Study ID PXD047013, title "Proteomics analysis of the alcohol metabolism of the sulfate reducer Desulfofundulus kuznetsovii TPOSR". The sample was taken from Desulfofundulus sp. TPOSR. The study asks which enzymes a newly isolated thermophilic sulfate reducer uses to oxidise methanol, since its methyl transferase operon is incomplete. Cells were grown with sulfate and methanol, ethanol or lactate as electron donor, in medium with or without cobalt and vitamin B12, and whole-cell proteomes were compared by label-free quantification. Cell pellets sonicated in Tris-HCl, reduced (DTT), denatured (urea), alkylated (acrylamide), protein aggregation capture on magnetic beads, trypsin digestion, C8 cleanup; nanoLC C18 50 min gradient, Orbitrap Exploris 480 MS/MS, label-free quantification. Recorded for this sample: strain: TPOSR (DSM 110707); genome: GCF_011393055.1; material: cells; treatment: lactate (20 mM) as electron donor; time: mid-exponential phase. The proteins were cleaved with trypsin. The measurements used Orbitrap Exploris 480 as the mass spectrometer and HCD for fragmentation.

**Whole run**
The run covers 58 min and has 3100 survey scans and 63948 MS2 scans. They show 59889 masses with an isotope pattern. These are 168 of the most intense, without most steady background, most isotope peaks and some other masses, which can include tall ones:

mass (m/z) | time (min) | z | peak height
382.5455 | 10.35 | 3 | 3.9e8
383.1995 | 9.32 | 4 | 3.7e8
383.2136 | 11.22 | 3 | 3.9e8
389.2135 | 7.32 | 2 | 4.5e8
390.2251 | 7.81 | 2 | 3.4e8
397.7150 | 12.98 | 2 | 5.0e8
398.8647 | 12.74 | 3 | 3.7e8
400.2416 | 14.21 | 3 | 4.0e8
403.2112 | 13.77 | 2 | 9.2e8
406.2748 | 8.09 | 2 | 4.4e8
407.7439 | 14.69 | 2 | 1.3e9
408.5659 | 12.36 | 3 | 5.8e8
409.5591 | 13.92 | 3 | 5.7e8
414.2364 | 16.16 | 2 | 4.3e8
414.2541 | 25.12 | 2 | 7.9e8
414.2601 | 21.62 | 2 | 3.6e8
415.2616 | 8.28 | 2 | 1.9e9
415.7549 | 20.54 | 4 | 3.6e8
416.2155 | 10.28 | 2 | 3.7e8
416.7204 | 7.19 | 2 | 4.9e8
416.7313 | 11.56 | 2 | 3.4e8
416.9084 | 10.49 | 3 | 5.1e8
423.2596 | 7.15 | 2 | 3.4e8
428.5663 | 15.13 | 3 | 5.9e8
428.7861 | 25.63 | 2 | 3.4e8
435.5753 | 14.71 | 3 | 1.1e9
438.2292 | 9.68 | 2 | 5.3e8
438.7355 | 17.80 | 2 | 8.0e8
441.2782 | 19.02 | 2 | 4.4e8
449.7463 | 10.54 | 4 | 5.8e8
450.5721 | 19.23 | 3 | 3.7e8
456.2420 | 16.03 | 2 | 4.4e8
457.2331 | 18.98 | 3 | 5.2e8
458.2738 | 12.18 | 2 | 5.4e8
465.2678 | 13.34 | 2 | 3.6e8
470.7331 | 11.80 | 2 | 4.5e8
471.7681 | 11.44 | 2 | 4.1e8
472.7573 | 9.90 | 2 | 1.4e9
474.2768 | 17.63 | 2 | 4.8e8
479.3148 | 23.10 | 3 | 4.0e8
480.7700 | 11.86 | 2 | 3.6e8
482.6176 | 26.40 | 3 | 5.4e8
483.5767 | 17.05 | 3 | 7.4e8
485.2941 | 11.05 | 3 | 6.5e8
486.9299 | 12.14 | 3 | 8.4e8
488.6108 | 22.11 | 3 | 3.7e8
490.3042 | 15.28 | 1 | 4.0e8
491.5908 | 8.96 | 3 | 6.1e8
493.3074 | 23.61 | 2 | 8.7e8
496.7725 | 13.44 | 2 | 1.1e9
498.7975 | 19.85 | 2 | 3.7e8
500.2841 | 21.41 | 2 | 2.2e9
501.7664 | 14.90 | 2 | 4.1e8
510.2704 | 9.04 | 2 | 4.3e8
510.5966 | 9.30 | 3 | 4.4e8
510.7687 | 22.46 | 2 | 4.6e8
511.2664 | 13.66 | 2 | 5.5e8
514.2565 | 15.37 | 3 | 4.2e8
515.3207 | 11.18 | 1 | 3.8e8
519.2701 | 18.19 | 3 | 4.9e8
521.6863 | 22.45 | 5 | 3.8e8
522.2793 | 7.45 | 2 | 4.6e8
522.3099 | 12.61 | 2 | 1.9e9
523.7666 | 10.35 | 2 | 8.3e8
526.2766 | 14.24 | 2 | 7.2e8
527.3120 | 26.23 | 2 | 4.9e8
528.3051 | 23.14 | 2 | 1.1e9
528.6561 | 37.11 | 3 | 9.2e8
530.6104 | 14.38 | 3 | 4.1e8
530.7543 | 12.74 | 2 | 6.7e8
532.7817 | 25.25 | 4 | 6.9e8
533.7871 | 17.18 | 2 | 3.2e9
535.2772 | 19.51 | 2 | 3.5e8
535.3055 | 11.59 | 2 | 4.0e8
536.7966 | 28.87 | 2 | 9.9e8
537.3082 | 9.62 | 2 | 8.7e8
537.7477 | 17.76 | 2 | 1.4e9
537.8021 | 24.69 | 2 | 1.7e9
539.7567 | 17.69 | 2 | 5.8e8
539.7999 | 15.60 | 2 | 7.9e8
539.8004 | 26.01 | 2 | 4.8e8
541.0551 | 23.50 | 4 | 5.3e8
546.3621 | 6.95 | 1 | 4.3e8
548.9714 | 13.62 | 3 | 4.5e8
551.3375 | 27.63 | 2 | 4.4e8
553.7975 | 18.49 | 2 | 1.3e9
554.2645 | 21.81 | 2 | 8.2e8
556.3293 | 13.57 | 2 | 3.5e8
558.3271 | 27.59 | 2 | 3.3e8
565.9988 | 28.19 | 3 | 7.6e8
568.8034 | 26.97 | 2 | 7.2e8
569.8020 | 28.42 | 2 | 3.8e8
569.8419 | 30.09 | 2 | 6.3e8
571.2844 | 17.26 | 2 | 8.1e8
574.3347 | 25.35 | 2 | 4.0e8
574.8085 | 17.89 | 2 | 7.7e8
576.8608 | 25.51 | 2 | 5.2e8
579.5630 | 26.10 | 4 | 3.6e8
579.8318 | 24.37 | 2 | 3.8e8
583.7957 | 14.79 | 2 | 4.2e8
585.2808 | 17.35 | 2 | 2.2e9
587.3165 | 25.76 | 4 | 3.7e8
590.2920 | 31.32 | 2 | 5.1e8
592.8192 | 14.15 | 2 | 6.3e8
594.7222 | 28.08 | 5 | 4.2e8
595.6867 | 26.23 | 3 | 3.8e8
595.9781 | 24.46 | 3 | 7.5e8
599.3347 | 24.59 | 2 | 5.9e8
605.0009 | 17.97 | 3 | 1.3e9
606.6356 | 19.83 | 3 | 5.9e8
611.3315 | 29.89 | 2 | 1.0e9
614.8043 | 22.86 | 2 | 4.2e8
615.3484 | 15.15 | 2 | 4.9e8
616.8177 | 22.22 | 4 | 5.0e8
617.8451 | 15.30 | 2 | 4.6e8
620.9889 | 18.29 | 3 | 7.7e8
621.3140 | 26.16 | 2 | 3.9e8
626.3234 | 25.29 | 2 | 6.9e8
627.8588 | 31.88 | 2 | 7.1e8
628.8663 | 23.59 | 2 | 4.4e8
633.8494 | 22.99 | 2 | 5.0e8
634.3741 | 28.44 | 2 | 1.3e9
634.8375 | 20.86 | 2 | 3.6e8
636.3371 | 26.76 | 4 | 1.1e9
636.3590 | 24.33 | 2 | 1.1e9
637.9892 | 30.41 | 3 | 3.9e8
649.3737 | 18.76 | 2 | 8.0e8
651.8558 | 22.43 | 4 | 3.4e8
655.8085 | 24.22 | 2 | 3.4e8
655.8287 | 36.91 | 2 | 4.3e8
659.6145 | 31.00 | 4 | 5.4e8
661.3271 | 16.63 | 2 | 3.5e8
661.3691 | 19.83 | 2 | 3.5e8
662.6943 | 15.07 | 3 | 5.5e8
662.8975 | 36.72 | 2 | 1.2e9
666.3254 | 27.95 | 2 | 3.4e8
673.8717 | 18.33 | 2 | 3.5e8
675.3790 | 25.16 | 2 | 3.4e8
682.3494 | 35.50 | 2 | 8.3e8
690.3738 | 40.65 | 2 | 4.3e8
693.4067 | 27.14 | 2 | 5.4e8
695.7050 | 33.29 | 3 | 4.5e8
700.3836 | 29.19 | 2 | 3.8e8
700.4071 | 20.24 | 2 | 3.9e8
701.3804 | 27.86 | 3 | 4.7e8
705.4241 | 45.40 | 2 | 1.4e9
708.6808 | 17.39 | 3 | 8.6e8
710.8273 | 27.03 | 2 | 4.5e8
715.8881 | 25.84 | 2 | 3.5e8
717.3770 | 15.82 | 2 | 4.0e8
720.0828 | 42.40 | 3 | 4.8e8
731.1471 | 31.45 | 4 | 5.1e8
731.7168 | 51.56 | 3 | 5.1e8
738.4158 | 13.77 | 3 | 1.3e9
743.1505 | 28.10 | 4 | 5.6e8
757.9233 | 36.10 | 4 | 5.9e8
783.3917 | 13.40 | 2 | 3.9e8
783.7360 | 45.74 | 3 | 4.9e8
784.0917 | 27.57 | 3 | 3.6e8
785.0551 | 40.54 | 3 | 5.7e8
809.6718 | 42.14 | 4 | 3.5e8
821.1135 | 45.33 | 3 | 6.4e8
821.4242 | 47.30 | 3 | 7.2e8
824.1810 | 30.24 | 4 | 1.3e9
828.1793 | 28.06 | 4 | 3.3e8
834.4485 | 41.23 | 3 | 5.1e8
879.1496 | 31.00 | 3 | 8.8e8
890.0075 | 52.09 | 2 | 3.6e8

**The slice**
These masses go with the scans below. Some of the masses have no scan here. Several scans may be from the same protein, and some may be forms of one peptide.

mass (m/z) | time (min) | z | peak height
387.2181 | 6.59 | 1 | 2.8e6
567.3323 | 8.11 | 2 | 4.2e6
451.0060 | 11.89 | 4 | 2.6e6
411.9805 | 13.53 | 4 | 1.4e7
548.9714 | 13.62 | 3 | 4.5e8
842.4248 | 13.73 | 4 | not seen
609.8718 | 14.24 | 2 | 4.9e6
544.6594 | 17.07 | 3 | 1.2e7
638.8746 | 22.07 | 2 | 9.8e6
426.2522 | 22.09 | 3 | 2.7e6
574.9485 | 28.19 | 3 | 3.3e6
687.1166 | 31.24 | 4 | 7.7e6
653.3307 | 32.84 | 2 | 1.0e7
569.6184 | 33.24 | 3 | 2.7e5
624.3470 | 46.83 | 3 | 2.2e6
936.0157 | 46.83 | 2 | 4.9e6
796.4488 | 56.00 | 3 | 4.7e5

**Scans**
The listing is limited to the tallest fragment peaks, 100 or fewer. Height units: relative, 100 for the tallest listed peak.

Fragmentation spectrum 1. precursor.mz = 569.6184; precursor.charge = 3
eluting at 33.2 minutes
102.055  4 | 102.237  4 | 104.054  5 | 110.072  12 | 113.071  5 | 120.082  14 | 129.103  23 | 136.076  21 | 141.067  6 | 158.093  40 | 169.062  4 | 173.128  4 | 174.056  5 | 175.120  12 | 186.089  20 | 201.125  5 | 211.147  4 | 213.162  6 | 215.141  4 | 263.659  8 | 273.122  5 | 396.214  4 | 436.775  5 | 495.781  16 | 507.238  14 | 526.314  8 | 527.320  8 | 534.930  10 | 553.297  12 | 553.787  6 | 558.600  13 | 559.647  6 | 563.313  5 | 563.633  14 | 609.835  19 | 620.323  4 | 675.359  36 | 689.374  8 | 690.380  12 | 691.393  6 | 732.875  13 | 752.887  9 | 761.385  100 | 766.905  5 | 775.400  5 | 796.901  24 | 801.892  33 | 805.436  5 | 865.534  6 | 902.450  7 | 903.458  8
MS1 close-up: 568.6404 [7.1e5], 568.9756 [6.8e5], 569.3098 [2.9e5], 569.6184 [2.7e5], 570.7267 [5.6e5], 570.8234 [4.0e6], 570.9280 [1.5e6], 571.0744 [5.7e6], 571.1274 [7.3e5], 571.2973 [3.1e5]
Fragment matches: y(1) +R = 175.120, y(4) +SMN = 507.238, y(5) +L = 620.323, y(8)²⁺ +RLT = 495.781, y(9)²⁺ +D = 553.297, y(10)²⁺ +I = 609.835, y(11)²⁺ +M = 675.359, y(12)²⁺ +D = 732.875, y(13)²⁺ +G = 761.385, y(14)²⁺ +A = 796.901, b(2) +NA = 186.089, b(2)-NH3 = 169.062, a(2) = 158.093, int. LS-CO = 173.128, int. LS = 201.125, int. LT = 215.141, imm M = 104.054
Candidates, best first:
1. NAGDMIDRLTLSMNR (confidence 99%)
Source protein: ATP synthase gamma chain (atpG, A0A1M6HNZ6, Desulfofundulus thermosubterraneus)

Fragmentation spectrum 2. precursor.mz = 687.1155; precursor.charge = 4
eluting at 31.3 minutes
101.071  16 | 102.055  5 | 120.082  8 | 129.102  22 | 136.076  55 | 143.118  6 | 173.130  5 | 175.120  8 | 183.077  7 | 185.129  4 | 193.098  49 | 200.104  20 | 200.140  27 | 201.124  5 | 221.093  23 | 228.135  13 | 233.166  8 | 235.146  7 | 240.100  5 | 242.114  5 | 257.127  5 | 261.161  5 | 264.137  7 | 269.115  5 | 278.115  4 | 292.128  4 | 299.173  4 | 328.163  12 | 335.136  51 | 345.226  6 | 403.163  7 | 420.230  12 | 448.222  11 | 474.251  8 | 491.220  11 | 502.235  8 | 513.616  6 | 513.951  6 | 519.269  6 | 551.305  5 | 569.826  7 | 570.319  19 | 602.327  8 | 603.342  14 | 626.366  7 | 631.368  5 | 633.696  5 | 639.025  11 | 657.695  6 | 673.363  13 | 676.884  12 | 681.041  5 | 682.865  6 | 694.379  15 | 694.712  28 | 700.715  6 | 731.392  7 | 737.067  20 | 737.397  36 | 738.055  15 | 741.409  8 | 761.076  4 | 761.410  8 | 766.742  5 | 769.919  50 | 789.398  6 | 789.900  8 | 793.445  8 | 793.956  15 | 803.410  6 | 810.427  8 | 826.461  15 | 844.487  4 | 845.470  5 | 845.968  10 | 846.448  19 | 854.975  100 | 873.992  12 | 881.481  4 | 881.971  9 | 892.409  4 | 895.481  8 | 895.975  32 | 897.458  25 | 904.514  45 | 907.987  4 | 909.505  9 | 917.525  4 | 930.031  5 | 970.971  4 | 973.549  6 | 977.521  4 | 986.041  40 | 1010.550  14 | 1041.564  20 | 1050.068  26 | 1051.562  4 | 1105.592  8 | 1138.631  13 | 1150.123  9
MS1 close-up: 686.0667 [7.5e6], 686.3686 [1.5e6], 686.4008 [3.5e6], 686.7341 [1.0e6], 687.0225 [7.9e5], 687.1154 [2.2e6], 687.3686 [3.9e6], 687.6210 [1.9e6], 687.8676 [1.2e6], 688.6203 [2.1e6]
Fragment matches: y(1) +R = 175.120, y(3) +VA = 345.226, y(5) +QE = 602.327, y(6) +A = 673.363, y(7) +H = 810.427, y(8) +S = 897.458, y(9) +L = 1010.550, y(10) +K = 1138.631, y(10)²⁺ = 569.826, y(11)²⁺ +I = 626.366, y(12)²⁺ +T = 676.884, y(13)²⁺ +E = 741.409, y(14)²⁺ +G = 769.919, y(14)³⁺ = 513.616, y(15)²⁺ +L = 826.461, y(15)³⁺ = 551.305, y(16)²⁺ +G = 854.975, y(16)³⁺ = 570.319, y(17)²⁺ +V = 904.514, y(17)³⁺ = 603.342, y(18)²⁺ +Y = 986.041, y(18)³⁺ = 657.695, y(19)²⁺ +Q = 1050.068, y(21)³⁺ +AQ = 766.742, b(2) +GY = 221.093, b(3) +N = 335.136, b(4) +I = 448.222, y(14)-NH3²⁺ = 761.410, y(16)-H2O²⁺ = 845.968, y(18)-NH3²⁺ = 977.521, y(19)-NH3²⁺ = 1041.564, y(20)-NH3²⁺ = 1105.592, b(5)-NH3 = 502.235, a(2) = 193.098, p-NH3⁴⁺ = 682.865, int. LS-CO = 173.130, int. IA = 185.129, int. AQ = 200.104, int. NI-CO = 200.140, int. LS = 201.124, int. NI = 228.135, int. QQ = 257.127, int. QY-CO = 264.137, int. YN = 278.115, int. QY = 292.128, int. NIA = 299.173, int. AQQ = 328.163, imm Q = 101.071, imm E = 102.055, imm Y = 136.076, y(14)³⁺ M+1 = 513.951
Candidates, best first:
1. GYNIAQQYVGLGETIKLSHAQEVAR (confidence 99%)
Source protein: ATP synthase gamma chain (atpG, A0A1M6HNZ6, Desulfofundulus thermosubterraneus)

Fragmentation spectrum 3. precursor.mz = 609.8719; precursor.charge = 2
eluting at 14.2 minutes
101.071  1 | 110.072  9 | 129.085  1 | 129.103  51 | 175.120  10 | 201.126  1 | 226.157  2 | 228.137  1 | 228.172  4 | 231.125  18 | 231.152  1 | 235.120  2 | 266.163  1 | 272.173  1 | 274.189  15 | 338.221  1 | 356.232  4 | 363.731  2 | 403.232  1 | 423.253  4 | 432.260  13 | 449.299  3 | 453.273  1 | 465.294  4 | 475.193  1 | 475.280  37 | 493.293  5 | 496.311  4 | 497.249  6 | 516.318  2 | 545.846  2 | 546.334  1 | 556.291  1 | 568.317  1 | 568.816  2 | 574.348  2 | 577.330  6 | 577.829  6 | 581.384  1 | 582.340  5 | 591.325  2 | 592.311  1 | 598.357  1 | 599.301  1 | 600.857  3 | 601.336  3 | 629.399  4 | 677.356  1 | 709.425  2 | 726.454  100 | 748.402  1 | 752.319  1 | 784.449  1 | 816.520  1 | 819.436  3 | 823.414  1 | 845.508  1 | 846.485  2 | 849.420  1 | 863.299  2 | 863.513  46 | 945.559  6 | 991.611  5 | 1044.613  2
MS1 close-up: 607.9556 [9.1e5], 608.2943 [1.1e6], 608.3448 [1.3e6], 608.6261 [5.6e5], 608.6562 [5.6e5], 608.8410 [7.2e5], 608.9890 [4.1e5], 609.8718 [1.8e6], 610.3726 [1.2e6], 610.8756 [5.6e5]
Fragment matches: y(1) +R = 175.120, y(2) +V = 274.189, y(3) +E = 403.232, y(4) +L = 516.318, y(5) +L = 629.399, y(6) +P = 726.454, y(6)²⁺ = 363.731, y(7) +H = 863.513, y(7)²⁺ = 432.260, y(8) +K = 991.611, y(8)²⁺ = 496.311, y(9)²⁺ +V = 545.846, y(10)²⁺ +G = 574.348, b(3) +AGV = 228.137, b(4) +K = 356.232, b(5) +H = 493.293, b(8) +PLL = 816.520, b(9) +E = 945.559, b(10) +V = 1044.613, y(6)-NH3 = 709.425, y(7)-H2O = 845.508, y(7)-NH3 = 846.485, y(7)-H2O²⁺ = 423.253, b(4)-H2O = 338.221, b(5)-H2O = 475.280, a(2) = 101.071, a(5) = 465.294, p-H2O²⁺ = 600.857, int. VK = 228.172, int. HP = 235.120, int. KH = 266.163, int. PLLE = 453.273, imm H = 110.072
Candidates, best first:
1. AGVKHPLLEVR (confidence 99%)
Source protein: ATP synthase gamma chain (atpG, A0A1M6HNZ6, Desulfofundulus thermosubterraneus)

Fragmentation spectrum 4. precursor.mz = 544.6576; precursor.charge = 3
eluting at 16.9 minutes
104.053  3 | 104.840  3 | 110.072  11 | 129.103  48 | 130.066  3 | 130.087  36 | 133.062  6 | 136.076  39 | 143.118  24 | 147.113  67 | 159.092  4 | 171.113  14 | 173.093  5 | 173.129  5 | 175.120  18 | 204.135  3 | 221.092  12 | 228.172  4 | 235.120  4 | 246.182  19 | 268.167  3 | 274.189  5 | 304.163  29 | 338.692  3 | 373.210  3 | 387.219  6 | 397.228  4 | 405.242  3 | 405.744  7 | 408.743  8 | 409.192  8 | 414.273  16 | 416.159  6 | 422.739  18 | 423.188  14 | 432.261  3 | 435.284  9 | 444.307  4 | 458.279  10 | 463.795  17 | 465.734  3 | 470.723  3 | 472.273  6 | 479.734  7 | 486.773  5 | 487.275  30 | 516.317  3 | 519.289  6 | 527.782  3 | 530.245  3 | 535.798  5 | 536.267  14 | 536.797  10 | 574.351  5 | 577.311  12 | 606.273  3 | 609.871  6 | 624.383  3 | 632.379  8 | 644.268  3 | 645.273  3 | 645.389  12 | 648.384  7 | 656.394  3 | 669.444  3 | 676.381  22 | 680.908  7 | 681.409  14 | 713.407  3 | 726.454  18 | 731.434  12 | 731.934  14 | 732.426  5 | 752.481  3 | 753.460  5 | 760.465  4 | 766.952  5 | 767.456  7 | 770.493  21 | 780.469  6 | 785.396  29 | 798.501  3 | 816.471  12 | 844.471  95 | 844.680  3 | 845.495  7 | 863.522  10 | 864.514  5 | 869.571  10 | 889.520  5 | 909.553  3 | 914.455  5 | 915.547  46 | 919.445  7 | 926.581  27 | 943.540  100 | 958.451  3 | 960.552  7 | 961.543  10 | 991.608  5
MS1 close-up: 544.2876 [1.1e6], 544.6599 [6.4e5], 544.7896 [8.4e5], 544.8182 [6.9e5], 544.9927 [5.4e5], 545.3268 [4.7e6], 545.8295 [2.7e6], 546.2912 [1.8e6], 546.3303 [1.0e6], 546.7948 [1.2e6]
Relative to scan 3, the neutral mass is about 413.22 Da heavier. Recurring here: scan 3's y(1), y(2), y(4), y(6), y(7), y(7)²⁺, y(8) and y(10)²⁺.
Fragment matches: y(1) +R = 175.120, y(2) +V = 274.189, y(4) +LE = 516.317, y(6) +PL = 726.454, y(7) +H = 863.522, y(7)²⁺ = 432.261, y(8) +K = 991.608, y(10)²⁺ +GV = 574.351, y(11)²⁺ +A = 609.871, y(12)²⁺ +A = 645.389, y(13)²⁺ +A = 680.908, y(14)²⁺ +T = 731.434, y(15)²⁺ +A = 766.952, b(2) +VA = 171.113, y(7)-H2O = 845.495, a(2) = 143.118, imm H = 110.072, y(14)²⁺ M+1 = 731.934, y(15)²⁺ M+1 = 767.456
Candidates, best first:
1. VATAAAGVKHPLLEVR (confidence 90%)
Source protein: ATP synthase gamma chain (atpG, A0A1M6HNZ6, Desulfofundulus thermosubterraneus)

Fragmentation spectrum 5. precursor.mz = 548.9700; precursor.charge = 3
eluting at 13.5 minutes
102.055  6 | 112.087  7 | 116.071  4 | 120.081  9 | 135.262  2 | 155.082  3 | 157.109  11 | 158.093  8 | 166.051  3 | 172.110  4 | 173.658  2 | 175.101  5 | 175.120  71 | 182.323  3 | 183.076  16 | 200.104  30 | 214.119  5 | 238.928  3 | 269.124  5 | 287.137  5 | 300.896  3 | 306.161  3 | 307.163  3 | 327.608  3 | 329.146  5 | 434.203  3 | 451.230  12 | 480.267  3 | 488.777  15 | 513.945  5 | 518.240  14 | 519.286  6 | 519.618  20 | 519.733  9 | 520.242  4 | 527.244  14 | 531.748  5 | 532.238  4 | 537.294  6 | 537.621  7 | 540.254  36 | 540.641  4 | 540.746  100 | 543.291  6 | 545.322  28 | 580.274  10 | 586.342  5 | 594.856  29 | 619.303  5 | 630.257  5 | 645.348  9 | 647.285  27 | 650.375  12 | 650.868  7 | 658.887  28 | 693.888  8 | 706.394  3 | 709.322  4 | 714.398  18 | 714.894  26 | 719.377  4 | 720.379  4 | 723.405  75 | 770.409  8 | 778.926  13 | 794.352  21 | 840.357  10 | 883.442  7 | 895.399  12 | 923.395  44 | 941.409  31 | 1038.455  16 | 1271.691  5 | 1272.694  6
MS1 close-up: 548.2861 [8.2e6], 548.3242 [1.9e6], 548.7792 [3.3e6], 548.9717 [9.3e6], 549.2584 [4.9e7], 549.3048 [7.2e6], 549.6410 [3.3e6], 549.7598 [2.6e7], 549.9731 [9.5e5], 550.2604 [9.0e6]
Fragment matches: y(1) +R = 175.120, y(8)²⁺ = 488.777, y(9)²⁺ +L = 545.322, y(10)²⁺ +V = 594.856, y(11)²⁺ +Q = 658.887, y(12)²⁺ +E = 723.405, b(2) +AQ = 200.104, b(3) +E = 329.146, y(1)-H2O = 157.109, y(1)-NH3 = 158.093, y(5)-NH3 = 645.348, y(8)-NH3²⁺ = 480.267, y(10)-NH3²⁺ = 586.342, y(11)-NH3²⁺ = 650.375, y(12)-H2O²⁺ = 714.398, y(12)-NH3²⁺ = 714.894, y(13)-NH3²⁺ = 778.926, b(2)-NH3 = 183.076, a(2) = 172.110, p-NH3³⁺ = 543.291, imm E = 102.055, imm R-NH3 = 112.087
Candidates, best first:
1. AQEQVLSARPYARR (confidence 90%)
Source protein: ATP synthase gamma chain (atpG, A0A1M6HNZ6, Desulfofundulus thermosubterraneus)
Another precursor seems to contribute: RTMEEFER, 2+, precursor 549.26. Ions: y(3) = 451.230, b(4) = 518.240, y(4) = 580.274, b(5) = 647.285, y(5) = 709.322, b(6) = 794.352, y(6) = 840.357, b(7) = 923.395, y(7) = 941.409

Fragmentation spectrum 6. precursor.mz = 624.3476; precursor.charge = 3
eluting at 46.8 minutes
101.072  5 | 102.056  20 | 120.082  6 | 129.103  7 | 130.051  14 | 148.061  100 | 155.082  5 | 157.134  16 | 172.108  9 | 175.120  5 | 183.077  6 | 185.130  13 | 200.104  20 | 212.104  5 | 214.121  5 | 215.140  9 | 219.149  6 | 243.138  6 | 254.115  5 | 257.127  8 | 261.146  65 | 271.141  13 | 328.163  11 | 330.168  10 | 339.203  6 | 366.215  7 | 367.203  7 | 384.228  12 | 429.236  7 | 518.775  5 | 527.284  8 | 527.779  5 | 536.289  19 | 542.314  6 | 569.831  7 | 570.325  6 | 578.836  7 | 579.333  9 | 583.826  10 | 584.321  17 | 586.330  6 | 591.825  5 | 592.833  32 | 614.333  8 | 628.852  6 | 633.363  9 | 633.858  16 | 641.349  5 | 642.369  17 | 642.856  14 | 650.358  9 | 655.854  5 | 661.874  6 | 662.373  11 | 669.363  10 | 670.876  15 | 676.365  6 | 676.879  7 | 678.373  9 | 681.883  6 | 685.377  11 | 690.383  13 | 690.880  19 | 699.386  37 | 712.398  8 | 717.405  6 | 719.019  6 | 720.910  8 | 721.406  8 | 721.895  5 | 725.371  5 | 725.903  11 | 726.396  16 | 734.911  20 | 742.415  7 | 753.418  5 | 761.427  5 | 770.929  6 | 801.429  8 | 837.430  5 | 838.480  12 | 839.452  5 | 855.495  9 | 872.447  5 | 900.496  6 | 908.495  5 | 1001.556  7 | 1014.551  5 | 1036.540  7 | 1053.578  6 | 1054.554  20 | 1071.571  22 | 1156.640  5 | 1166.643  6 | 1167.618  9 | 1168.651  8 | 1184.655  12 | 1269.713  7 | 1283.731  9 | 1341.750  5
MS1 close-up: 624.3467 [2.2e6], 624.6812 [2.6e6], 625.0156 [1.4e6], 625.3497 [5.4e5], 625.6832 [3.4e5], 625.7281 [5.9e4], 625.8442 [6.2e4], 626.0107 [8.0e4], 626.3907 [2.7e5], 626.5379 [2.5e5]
Fragment matches: y(1) +E = 148.061, y(2) +L = 261.146, b(2) +QA = 200.104, b(3) +A = 271.141, b(4) +I = 384.228, b(7) +TKE = 742.415, b(8) +I = 855.495, b(10) +SE = 1071.571, b(10)²⁺ = 536.289, b(11) +I = 1184.655, b(11)²⁺ = 592.833, b(12) +V = 1283.731, b(12)²⁺ = 642.369, b(13)²⁺ +G = 670.876, b(14)²⁺ +G = 699.386, b(15)²⁺ +A = 734.911, y(1)-H2O = 130.051, y(2)-H2O = 243.138, y(8)-H2O = 669.363, y(14)-NH3²⁺ = 685.377, b(2)-NH3 = 183.077, b(3)-NH3 = 254.115, b(4)-H2O = 366.215, b(4)-NH3 = 367.203, b(8)-NH3 = 838.480, b(10)-H2O = 1053.578, b(10)-NH3 = 1054.554, b(10)-H2O²⁺ = 527.284, b(10)-NH3²⁺ = 527.779, b(11)-H2O = 1166.643, b(11)-NH3 = 1167.618, b(11)-H2O²⁺ = 583.826, b(11)-NH3²⁺ = 584.321, b(12)-H2O²⁺ = 633.363, b(12)-NH3²⁺ = 633.858, b(13)-H2O²⁺ = 661.874, b(13)-NH3²⁺ = 662.373, b(14)-H2O²⁺ = 690.383, b(14)-NH3²⁺ = 690.880, b(15)-H2O²⁺ = 725.903, b(15)-NH3²⁺ = 726.396, b(16)-H2O²⁺ = 761.427, a(1) = 101.072, a(2) = 172.108, int. AI-CO = 157.134, int. AI = 185.130, int. VGG = 214.121, int. IT = 215.140, int. GGAA = 257.127, int. EIS = 330.168, int. SEIV = 429.236, imm E = 102.056
Candidates, best first:
1. QAAITKEISEIVGGAAALE (confidence 99%)
Source protein: ATP synthase gamma chain (atpG, A0A1M6HNZ6, Desulfofundulus thermosubterraneus)

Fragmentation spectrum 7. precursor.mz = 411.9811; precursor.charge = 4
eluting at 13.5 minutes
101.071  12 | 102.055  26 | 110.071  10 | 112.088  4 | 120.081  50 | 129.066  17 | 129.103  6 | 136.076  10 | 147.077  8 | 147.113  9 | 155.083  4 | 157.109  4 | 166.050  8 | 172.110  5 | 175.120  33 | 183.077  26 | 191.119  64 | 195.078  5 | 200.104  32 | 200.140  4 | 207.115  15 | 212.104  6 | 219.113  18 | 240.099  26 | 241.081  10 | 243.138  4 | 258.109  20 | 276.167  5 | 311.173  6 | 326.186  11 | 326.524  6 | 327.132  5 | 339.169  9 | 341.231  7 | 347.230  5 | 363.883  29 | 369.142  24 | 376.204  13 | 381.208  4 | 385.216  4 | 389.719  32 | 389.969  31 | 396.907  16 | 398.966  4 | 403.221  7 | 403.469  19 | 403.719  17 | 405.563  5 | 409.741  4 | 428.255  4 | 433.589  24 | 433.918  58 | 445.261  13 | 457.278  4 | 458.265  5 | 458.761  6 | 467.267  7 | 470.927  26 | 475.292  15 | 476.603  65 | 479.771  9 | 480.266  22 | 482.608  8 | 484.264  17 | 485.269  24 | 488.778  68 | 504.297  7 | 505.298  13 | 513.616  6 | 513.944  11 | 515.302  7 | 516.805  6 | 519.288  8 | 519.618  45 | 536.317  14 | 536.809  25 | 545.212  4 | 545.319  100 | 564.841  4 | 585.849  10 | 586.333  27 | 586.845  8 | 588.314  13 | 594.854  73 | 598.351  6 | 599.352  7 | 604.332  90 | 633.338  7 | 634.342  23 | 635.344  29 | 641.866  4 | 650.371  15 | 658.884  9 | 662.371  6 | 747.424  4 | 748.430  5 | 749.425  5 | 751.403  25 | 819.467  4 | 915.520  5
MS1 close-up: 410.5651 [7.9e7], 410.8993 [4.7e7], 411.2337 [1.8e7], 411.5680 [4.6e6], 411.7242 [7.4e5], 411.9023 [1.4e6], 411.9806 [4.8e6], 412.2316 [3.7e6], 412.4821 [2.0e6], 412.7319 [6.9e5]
The same neutral mass as scan 5, at another charge and at about the same time. The peaks in common include scan 5's b(2), y(1), y(8)²⁺, y(9)²⁺, y(10)²⁺ and y(11)²⁺.
Fragment matches: y(1) +R = 175.120, y(5) = 662.371, y(6)²⁺ +R = 409.741, y(7)²⁺ +A = 445.261, y(8)²⁺ +S = 488.778, y(8)³⁺ = 326.186, y(9)²⁺ +L = 545.319, y(9)³⁺ = 363.883, y(10)²⁺ +V = 594.854, y(10)³⁺ = 396.907, y(11)²⁺ +Q = 658.884, y(12)³⁺ +E = 482.608, b(2) +AQ = 200.104, y(1)-H2O = 157.109, y(8)-H2O²⁺ = 479.771, y(8)-NH3²⁺ = 480.266, y(9)-H2O²⁺ = 536.317, y(9)-NH3²⁺ = 536.809, y(10)-H2O²⁺ = 585.849, y(11)-NH3²⁺ = 650.371, b(2)-NH3 = 183.077, a(2) = 172.110, int. QVLS = 428.255, imm Q = 101.071, imm E = 102.055, imm R-NH3 = 112.088, imm Y = 136.076
Candidates, best first:
1. AQEQVLSARPYARR (confidence 99%)
Source protein: ATP synthase gamma chain (atpG, A0A1M6HNZ6, Desulfofundulus thermosubterraneus)
Another precursor seems to contribute: RLAYEIAHTR, 3+, precursor 410.56. Ions: y(2) = 276.167, b(3) = 341.231, y(4) = 484.264, b(4) = 504.297, b(5) = 633.338

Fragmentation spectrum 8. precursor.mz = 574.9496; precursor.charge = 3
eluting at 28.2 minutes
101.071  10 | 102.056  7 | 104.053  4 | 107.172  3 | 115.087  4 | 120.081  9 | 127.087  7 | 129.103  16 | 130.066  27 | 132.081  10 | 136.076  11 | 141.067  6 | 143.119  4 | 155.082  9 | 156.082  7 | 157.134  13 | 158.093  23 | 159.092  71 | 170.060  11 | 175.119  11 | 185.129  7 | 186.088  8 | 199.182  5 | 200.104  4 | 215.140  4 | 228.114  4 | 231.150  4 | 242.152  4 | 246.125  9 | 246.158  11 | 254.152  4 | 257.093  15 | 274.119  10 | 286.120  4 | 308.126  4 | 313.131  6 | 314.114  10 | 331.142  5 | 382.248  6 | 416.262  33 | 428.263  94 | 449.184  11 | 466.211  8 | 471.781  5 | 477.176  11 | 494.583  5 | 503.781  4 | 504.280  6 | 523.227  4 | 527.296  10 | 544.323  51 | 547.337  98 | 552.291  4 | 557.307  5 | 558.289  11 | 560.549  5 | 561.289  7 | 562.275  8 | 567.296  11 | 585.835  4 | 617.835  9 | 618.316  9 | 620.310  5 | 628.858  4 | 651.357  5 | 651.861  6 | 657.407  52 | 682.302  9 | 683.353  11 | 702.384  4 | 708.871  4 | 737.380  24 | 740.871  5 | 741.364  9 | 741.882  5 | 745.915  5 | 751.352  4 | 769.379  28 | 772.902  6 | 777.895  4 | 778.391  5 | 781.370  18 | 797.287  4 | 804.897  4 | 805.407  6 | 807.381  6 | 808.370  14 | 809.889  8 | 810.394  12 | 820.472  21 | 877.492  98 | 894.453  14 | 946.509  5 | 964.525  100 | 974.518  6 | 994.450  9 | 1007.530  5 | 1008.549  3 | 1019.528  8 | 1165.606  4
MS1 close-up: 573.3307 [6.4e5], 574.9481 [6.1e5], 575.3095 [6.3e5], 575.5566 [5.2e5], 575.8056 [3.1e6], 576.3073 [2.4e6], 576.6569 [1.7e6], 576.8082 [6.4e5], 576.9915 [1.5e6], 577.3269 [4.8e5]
Compared with scan 1, the neutral mass is about 15.99 Da heavier. Shared peaks include that scan's b(2) and y(1). Moved by the same mass, divided by the ion's charge: that scan's y(4) to 523.227, y(8)²⁺ to 503.781, y(9)²⁺ to 561.289, y(10)²⁺ to 617.835, y(11)²⁺ to 683.353.
Fragment matches: y(1) +R = 175.119, y(4) +SM(+15.99)N = 523.227, y(8)²⁺ = 503.781, y(9)²⁺ +D = 561.289, y(10)²⁺ +I = 617.835, y(11)²⁺ +M = 683.353, y(12)²⁺ +D = 740.871, y(13)²⁺ +G = 769.379, y(14)²⁺ +A = 804.897, b(2) +NA = 186.088, y(8)-CH4SO²⁺ = 471.781, y(9)-H2O²⁺ = 552.291, y(10)-CH4SO²⁺ = 585.835, y(11)-CH4SO²⁺ = 651.357, y(12)-CH4SO²⁺ = 708.871, y(13)-CH4SO²⁺ = 737.380, y(14)-CH4SO²⁺ = 772.902, a(2) = 158.093, imm M = 104.053, y(11)-CH4SO²⁺ M+1 = 651.861
Candidates, best first:
1. NAGDMIDRLTLSM(+15.99)NR (confidence 90%)
Source protein: ATP synthase gamma chain (atpG, A0A1M6HNZ6, Desulfofundulus thermosubterraneus)

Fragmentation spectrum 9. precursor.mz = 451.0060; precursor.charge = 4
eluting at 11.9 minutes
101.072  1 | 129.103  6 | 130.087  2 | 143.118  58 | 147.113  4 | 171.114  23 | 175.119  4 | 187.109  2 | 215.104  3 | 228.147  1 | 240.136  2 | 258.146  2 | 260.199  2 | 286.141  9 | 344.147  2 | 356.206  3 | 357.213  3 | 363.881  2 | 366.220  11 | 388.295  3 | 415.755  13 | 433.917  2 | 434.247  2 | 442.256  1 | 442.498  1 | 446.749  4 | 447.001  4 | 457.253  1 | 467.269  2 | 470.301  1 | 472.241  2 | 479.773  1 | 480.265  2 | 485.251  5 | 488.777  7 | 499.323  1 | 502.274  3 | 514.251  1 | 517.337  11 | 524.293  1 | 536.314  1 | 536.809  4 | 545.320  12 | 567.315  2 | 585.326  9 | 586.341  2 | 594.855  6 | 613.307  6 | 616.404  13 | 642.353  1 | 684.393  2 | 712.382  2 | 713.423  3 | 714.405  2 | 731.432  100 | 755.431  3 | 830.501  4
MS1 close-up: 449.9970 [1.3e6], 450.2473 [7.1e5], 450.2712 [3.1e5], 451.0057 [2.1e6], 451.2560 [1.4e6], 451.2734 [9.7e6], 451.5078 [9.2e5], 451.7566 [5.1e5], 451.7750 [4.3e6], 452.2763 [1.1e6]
Fragment matches: no ion series assigned
Candidates, best first: no peptide assigned

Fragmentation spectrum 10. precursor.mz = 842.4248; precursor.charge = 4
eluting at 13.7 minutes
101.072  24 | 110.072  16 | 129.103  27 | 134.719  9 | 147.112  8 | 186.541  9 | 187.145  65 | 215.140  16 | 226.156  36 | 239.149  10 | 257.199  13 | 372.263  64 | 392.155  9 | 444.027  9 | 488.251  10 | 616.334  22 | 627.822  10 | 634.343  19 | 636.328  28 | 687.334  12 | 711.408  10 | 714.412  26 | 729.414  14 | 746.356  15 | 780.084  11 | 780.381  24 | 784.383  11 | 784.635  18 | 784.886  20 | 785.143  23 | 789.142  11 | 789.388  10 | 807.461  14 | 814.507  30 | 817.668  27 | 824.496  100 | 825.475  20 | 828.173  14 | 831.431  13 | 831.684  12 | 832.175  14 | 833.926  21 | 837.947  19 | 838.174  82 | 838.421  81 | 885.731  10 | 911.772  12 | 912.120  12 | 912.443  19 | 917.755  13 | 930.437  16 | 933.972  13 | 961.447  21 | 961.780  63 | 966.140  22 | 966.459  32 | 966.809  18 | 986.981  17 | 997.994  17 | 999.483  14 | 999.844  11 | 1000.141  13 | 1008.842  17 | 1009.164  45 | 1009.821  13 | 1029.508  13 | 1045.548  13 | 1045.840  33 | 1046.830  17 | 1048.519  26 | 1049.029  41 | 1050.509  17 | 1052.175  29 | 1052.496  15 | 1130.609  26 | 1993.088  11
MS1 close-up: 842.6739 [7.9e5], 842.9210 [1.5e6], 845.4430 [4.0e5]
Fragment matches: no ion series assigned
Candidates, best first: no reliable match

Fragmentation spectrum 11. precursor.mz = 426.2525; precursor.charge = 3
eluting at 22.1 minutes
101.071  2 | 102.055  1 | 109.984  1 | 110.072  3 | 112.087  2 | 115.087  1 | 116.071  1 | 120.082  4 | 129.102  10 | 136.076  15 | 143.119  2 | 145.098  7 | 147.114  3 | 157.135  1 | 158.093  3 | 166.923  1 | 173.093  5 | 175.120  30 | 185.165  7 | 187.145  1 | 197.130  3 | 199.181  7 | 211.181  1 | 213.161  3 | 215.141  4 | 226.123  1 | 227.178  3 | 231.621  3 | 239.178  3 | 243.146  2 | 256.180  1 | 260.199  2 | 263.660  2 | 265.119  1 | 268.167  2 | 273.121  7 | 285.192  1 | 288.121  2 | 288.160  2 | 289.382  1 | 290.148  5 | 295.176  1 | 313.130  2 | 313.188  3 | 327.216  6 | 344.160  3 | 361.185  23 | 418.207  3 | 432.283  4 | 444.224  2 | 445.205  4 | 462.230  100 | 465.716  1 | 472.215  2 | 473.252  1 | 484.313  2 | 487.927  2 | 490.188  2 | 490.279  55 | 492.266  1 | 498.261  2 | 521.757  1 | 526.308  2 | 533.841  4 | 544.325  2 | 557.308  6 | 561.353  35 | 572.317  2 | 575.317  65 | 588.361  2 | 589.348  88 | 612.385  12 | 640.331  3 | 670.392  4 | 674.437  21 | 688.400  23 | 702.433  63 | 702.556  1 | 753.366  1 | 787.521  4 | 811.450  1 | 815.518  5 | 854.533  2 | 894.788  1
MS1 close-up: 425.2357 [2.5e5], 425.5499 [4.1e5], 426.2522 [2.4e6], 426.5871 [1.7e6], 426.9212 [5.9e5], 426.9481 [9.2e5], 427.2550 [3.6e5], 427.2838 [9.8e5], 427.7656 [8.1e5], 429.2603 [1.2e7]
Fragment matches: y(1) +R = 175.120, y(2) +D = 290.148, y(3) +A = 361.185, y(4) +T = 462.230, y(4)²⁺ = 231.621, y(5) +I = 575.317, y(5)²⁺ = 288.160, y(6) +L = 688.400, b(2) +RV = 256.180, b(3) +A = 327.216, b(4) +Y = 490.279, b(5) +V = 589.348, b(5)²⁺ = 295.176, b(6) +L = 702.433, b(7) +I = 815.518, y(1)-NH3 = 158.093, y(2)-NH3 = 273.121, y(3)-NH3 = 344.160, y(4)-H2O = 444.224, y(4)-NH3 = 445.205, y(5)-H2O = 557.308, y(6)-H2O = 670.392, b(4)-NH3 = 473.252, b(5)-NH3 = 572.317, a(5) = 561.353, a(6) = 674.437, a(7) = 787.521, int. TA-CO = 145.098, int. TA = 173.093, int. VL-CO = 185.165, int. IT-CO = 187.145, int. IT-H2O = 197.130, int. LI-CO = 199.181, int. VL = 213.161, int. IT = 215.141, int. LI = 227.178, int. TAD = 288.121, imm R-NH3 = 112.087, imm Y = 136.076
Candidates, best first:
1. RVAYVLITADR (confidence 99%)
Source protein: ATP synthase gamma chain (atpG, A0A1M6HNZ6, Desulfofundulus thermosubterraneus)

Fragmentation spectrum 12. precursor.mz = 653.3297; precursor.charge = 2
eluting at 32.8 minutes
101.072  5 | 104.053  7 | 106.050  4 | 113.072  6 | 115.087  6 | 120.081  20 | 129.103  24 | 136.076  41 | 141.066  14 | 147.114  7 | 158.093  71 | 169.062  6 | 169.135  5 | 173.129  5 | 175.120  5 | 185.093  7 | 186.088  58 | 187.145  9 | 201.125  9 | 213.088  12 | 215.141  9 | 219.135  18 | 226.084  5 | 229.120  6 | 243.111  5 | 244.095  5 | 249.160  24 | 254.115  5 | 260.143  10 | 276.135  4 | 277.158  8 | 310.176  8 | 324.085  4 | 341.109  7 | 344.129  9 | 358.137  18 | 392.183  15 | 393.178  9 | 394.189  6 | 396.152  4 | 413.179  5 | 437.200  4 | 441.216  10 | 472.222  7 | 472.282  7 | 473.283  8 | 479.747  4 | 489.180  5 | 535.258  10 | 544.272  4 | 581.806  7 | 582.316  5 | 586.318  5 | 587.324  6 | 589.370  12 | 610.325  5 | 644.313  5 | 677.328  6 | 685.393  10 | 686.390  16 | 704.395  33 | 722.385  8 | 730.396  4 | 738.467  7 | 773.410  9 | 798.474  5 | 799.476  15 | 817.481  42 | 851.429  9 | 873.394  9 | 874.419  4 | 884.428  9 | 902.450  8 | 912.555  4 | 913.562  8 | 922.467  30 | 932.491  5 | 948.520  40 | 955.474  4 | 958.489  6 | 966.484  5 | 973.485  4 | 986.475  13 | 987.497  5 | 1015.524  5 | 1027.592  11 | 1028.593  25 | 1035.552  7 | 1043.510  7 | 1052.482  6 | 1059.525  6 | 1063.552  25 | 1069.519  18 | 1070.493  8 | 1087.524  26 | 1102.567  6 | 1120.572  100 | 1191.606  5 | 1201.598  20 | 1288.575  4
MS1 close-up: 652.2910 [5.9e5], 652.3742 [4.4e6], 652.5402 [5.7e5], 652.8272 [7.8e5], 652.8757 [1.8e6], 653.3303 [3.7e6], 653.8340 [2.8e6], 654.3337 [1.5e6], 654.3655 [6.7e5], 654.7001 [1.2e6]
Against scan 1, the neutral mass is about 401.19 Da lighter. Recurring here: that scan's b(2). Shifted by that mass: scan 1's y(4) to 106.050 (y(1) here), y(5) to 219.135 (y(2) here).
Fragment matches: y(1) +S = 106.050, y(2) +L = 219.135, y(5) +RLT = 589.370, y(6) +D = 704.395, y(7) +I = 817.481, y(8) +M = 948.520, y(9) +D = 1063.552, y(10) +G = 1120.572, y(11) +A = 1191.606, b(2) +NA = 186.088, b(3) +G = 243.111, b(4) +D = 358.137, b(5) +M = 489.180, b(8) +IDR = 873.394, b(8)²⁺ = 437.200, b(9) +L = 986.475, b(10) +T = 1087.524, b(10)²⁺ = 544.272, y(2)-H2O = 201.125, y(6)-H2O = 686.390, y(7)-H2O = 799.476, y(10)-H2O = 1102.567, b(2)-NH3 = 169.062, b(3)-NH3 = 226.084, b(4)-NH3 = 341.109, b(10)-H2O = 1069.519, b(10)-NH3 = 1070.493, b(10)-H2O²⁺ = 535.258, a(2) = 158.093, a(9) = 958.489, a(10) = 1059.525, int. LT-CO = 187.145, int. LT = 215.141, int. ID = 229.120, int. AGD = 244.095, imm M = 104.053
Candidates, best first:
1. NAGDMIDRLTLS (confidence 99%)
Source protein: ATP synthase gamma chain (atpG, A0A1M6HNZ6, Desulfofundulus thermosubterraneus)

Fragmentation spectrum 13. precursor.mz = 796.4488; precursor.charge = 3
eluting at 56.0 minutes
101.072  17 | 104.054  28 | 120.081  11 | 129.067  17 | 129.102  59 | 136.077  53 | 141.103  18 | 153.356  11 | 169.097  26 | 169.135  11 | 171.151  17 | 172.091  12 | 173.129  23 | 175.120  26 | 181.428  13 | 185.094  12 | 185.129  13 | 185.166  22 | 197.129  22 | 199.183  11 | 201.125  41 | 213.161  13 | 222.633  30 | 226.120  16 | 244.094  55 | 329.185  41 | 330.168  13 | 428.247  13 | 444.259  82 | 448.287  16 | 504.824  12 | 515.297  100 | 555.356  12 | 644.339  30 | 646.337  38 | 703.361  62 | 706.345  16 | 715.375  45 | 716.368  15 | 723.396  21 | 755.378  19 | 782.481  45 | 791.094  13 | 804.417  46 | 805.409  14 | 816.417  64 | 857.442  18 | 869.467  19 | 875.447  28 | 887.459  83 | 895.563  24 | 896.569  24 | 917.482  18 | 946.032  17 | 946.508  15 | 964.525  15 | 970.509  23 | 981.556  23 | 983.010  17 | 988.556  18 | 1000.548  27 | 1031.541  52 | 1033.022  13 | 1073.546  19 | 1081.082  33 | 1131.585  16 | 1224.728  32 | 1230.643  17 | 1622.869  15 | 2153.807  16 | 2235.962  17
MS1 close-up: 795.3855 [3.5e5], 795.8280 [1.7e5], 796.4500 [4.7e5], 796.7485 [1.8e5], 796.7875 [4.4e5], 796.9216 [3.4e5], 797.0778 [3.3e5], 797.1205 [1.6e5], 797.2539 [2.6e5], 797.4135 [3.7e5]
Fragment matches: y(1) +R = 175.120, y(5) = 515.297, y(6) +E = 644.339, y(7) +A = 715.375, y(8) +T = 816.417, y(9) +A = 887.459, y(10) +I = 1000.548, b(7) = 782.481, b(8) +I = 895.563, b(8)²⁺ = 448.287, b(9)²⁺ +I = 504.824, b(10)²⁺ +T = 555.356, b(11) +D = 1224.728, b(2)-H2O²⁺ = 120.081, int. ITD = 330.168, imm Q = 101.072, imm Y = 136.077, b(8) M+1 = 896.569
Candidates, best first:
1. KQDILLAIITDYIATAEPVGSR (confidence 99%)
Source protein: Heat-inducible transcription repressor HrcA (hrcA, A0A6N7INT6, Desulfofundulus thermobenzoicus)

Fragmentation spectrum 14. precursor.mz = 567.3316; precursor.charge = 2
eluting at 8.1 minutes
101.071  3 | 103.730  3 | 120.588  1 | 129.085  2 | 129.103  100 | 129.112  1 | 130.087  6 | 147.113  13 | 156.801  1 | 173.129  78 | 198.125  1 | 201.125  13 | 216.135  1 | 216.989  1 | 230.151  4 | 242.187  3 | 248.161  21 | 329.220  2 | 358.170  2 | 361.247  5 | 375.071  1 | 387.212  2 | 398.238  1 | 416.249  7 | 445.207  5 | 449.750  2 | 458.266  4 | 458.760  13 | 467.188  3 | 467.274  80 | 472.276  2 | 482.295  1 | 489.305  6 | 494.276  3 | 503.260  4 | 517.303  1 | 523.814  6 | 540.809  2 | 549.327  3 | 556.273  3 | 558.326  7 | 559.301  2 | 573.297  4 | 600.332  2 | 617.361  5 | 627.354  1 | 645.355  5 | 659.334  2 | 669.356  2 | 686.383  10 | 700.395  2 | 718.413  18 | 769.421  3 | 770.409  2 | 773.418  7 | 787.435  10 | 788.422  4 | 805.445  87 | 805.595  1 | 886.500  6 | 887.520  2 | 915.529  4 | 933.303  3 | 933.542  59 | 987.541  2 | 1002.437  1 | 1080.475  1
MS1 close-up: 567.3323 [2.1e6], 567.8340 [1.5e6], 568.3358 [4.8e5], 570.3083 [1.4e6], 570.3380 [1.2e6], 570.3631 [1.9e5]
Fragment matches: y(1) +K = 147.113, y(2) +T = 248.161, y(3) +I = 361.247, y(4) +Q = 489.305, y(5) +Q = 617.361, y(6) +T = 718.413, y(7) +S = 805.445, y(8) +K = 933.542, y(8)²⁺ = 467.274, y(9)²⁺ +I = 523.814, b(2) +SI = 201.125, b(3) +K = 329.220, b(4) +S = 416.249, b(5) +T = 517.303, b(6) +Q = 645.355, b(7) +Q = 773.418, b(7)²⁺ = 387.212, b(8) +I = 886.500, b(9) +T = 987.541, b(9)²⁺ = 494.276, y(1)-H2O = 129.103, y(1)-NH3 = 130.087, y(2)-H2O = 230.151, y(4)-NH3 = 472.276, y(5)-NH3 = 600.332, y(6)-H2O = 700.395, y(7)-H2O = 787.435, y(7)-NH3 = 788.422, y(8)-H2O = 915.529, y(8)-H2O²⁺ = 458.266, y(8)-NH3²⁺ = 458.760, b(4)-H2O = 398.238, b(6)-H2O = 627.354, a(2) = 173.129, p-H2O²⁺ = 558.326, int. KS-H2O = 198.125, int. KS = 216.135, int. IK = 242.187, int. STQQ = 445.207, imm Q = 101.071
Candidates, best first:
1. SIKSTQQITK (confidence 99%)
Source protein: ATP synthase gamma chain (atpG, A0A1M6HNZ6, Desulfofundulus thermosubterraneus)

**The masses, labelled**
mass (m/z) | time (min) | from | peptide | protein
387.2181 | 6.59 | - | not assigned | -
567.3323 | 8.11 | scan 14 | SIKSTQQITK | atpG
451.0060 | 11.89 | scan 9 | not assigned | -
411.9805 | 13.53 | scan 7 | AQEQVLSARPYARR | atpG
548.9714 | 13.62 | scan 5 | AQEQVLSARPYARR | atpG
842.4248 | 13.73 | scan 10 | not assigned | -
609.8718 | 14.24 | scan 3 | AGVKHPLLEVR | atpG
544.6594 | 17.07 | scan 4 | VATAAAGVKHPLLEVR | atpG
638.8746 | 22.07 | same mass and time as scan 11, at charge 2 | RVAYVLITADR | atpG
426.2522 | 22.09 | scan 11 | RVAYVLITADR | atpG
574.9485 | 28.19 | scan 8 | NAGDMIDRLTLSM(+15.99)NR | atpG
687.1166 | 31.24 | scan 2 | GYNIAQQYVGLGETIKLSHAQEVAR | atpG
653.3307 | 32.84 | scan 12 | NAGDMIDRLTLS | atpG
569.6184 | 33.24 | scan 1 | NAGDMIDRLTLSMNR | atpG
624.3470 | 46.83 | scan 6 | QAAITKEISEIVGGAAALE | atpG
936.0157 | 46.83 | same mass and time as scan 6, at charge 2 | QAAITKEISEIVGGAAALE | atpG
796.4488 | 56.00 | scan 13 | KQDILLAIITDYIATAEPVGSR | hrcA

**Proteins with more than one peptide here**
- Scans 1, 2, 3, 4, 5, 6, 7, 8, 11, 12 and 14: 9 peptides of ATP synthase gamma chain (atpG, A0A1M6HNZ6, Desulfofundulus thermosubterraneus). These scans cover residues 13-22, 35-48, 56-71, 75-85, 127-151, 253-267 and 270-288 of its 288 residues.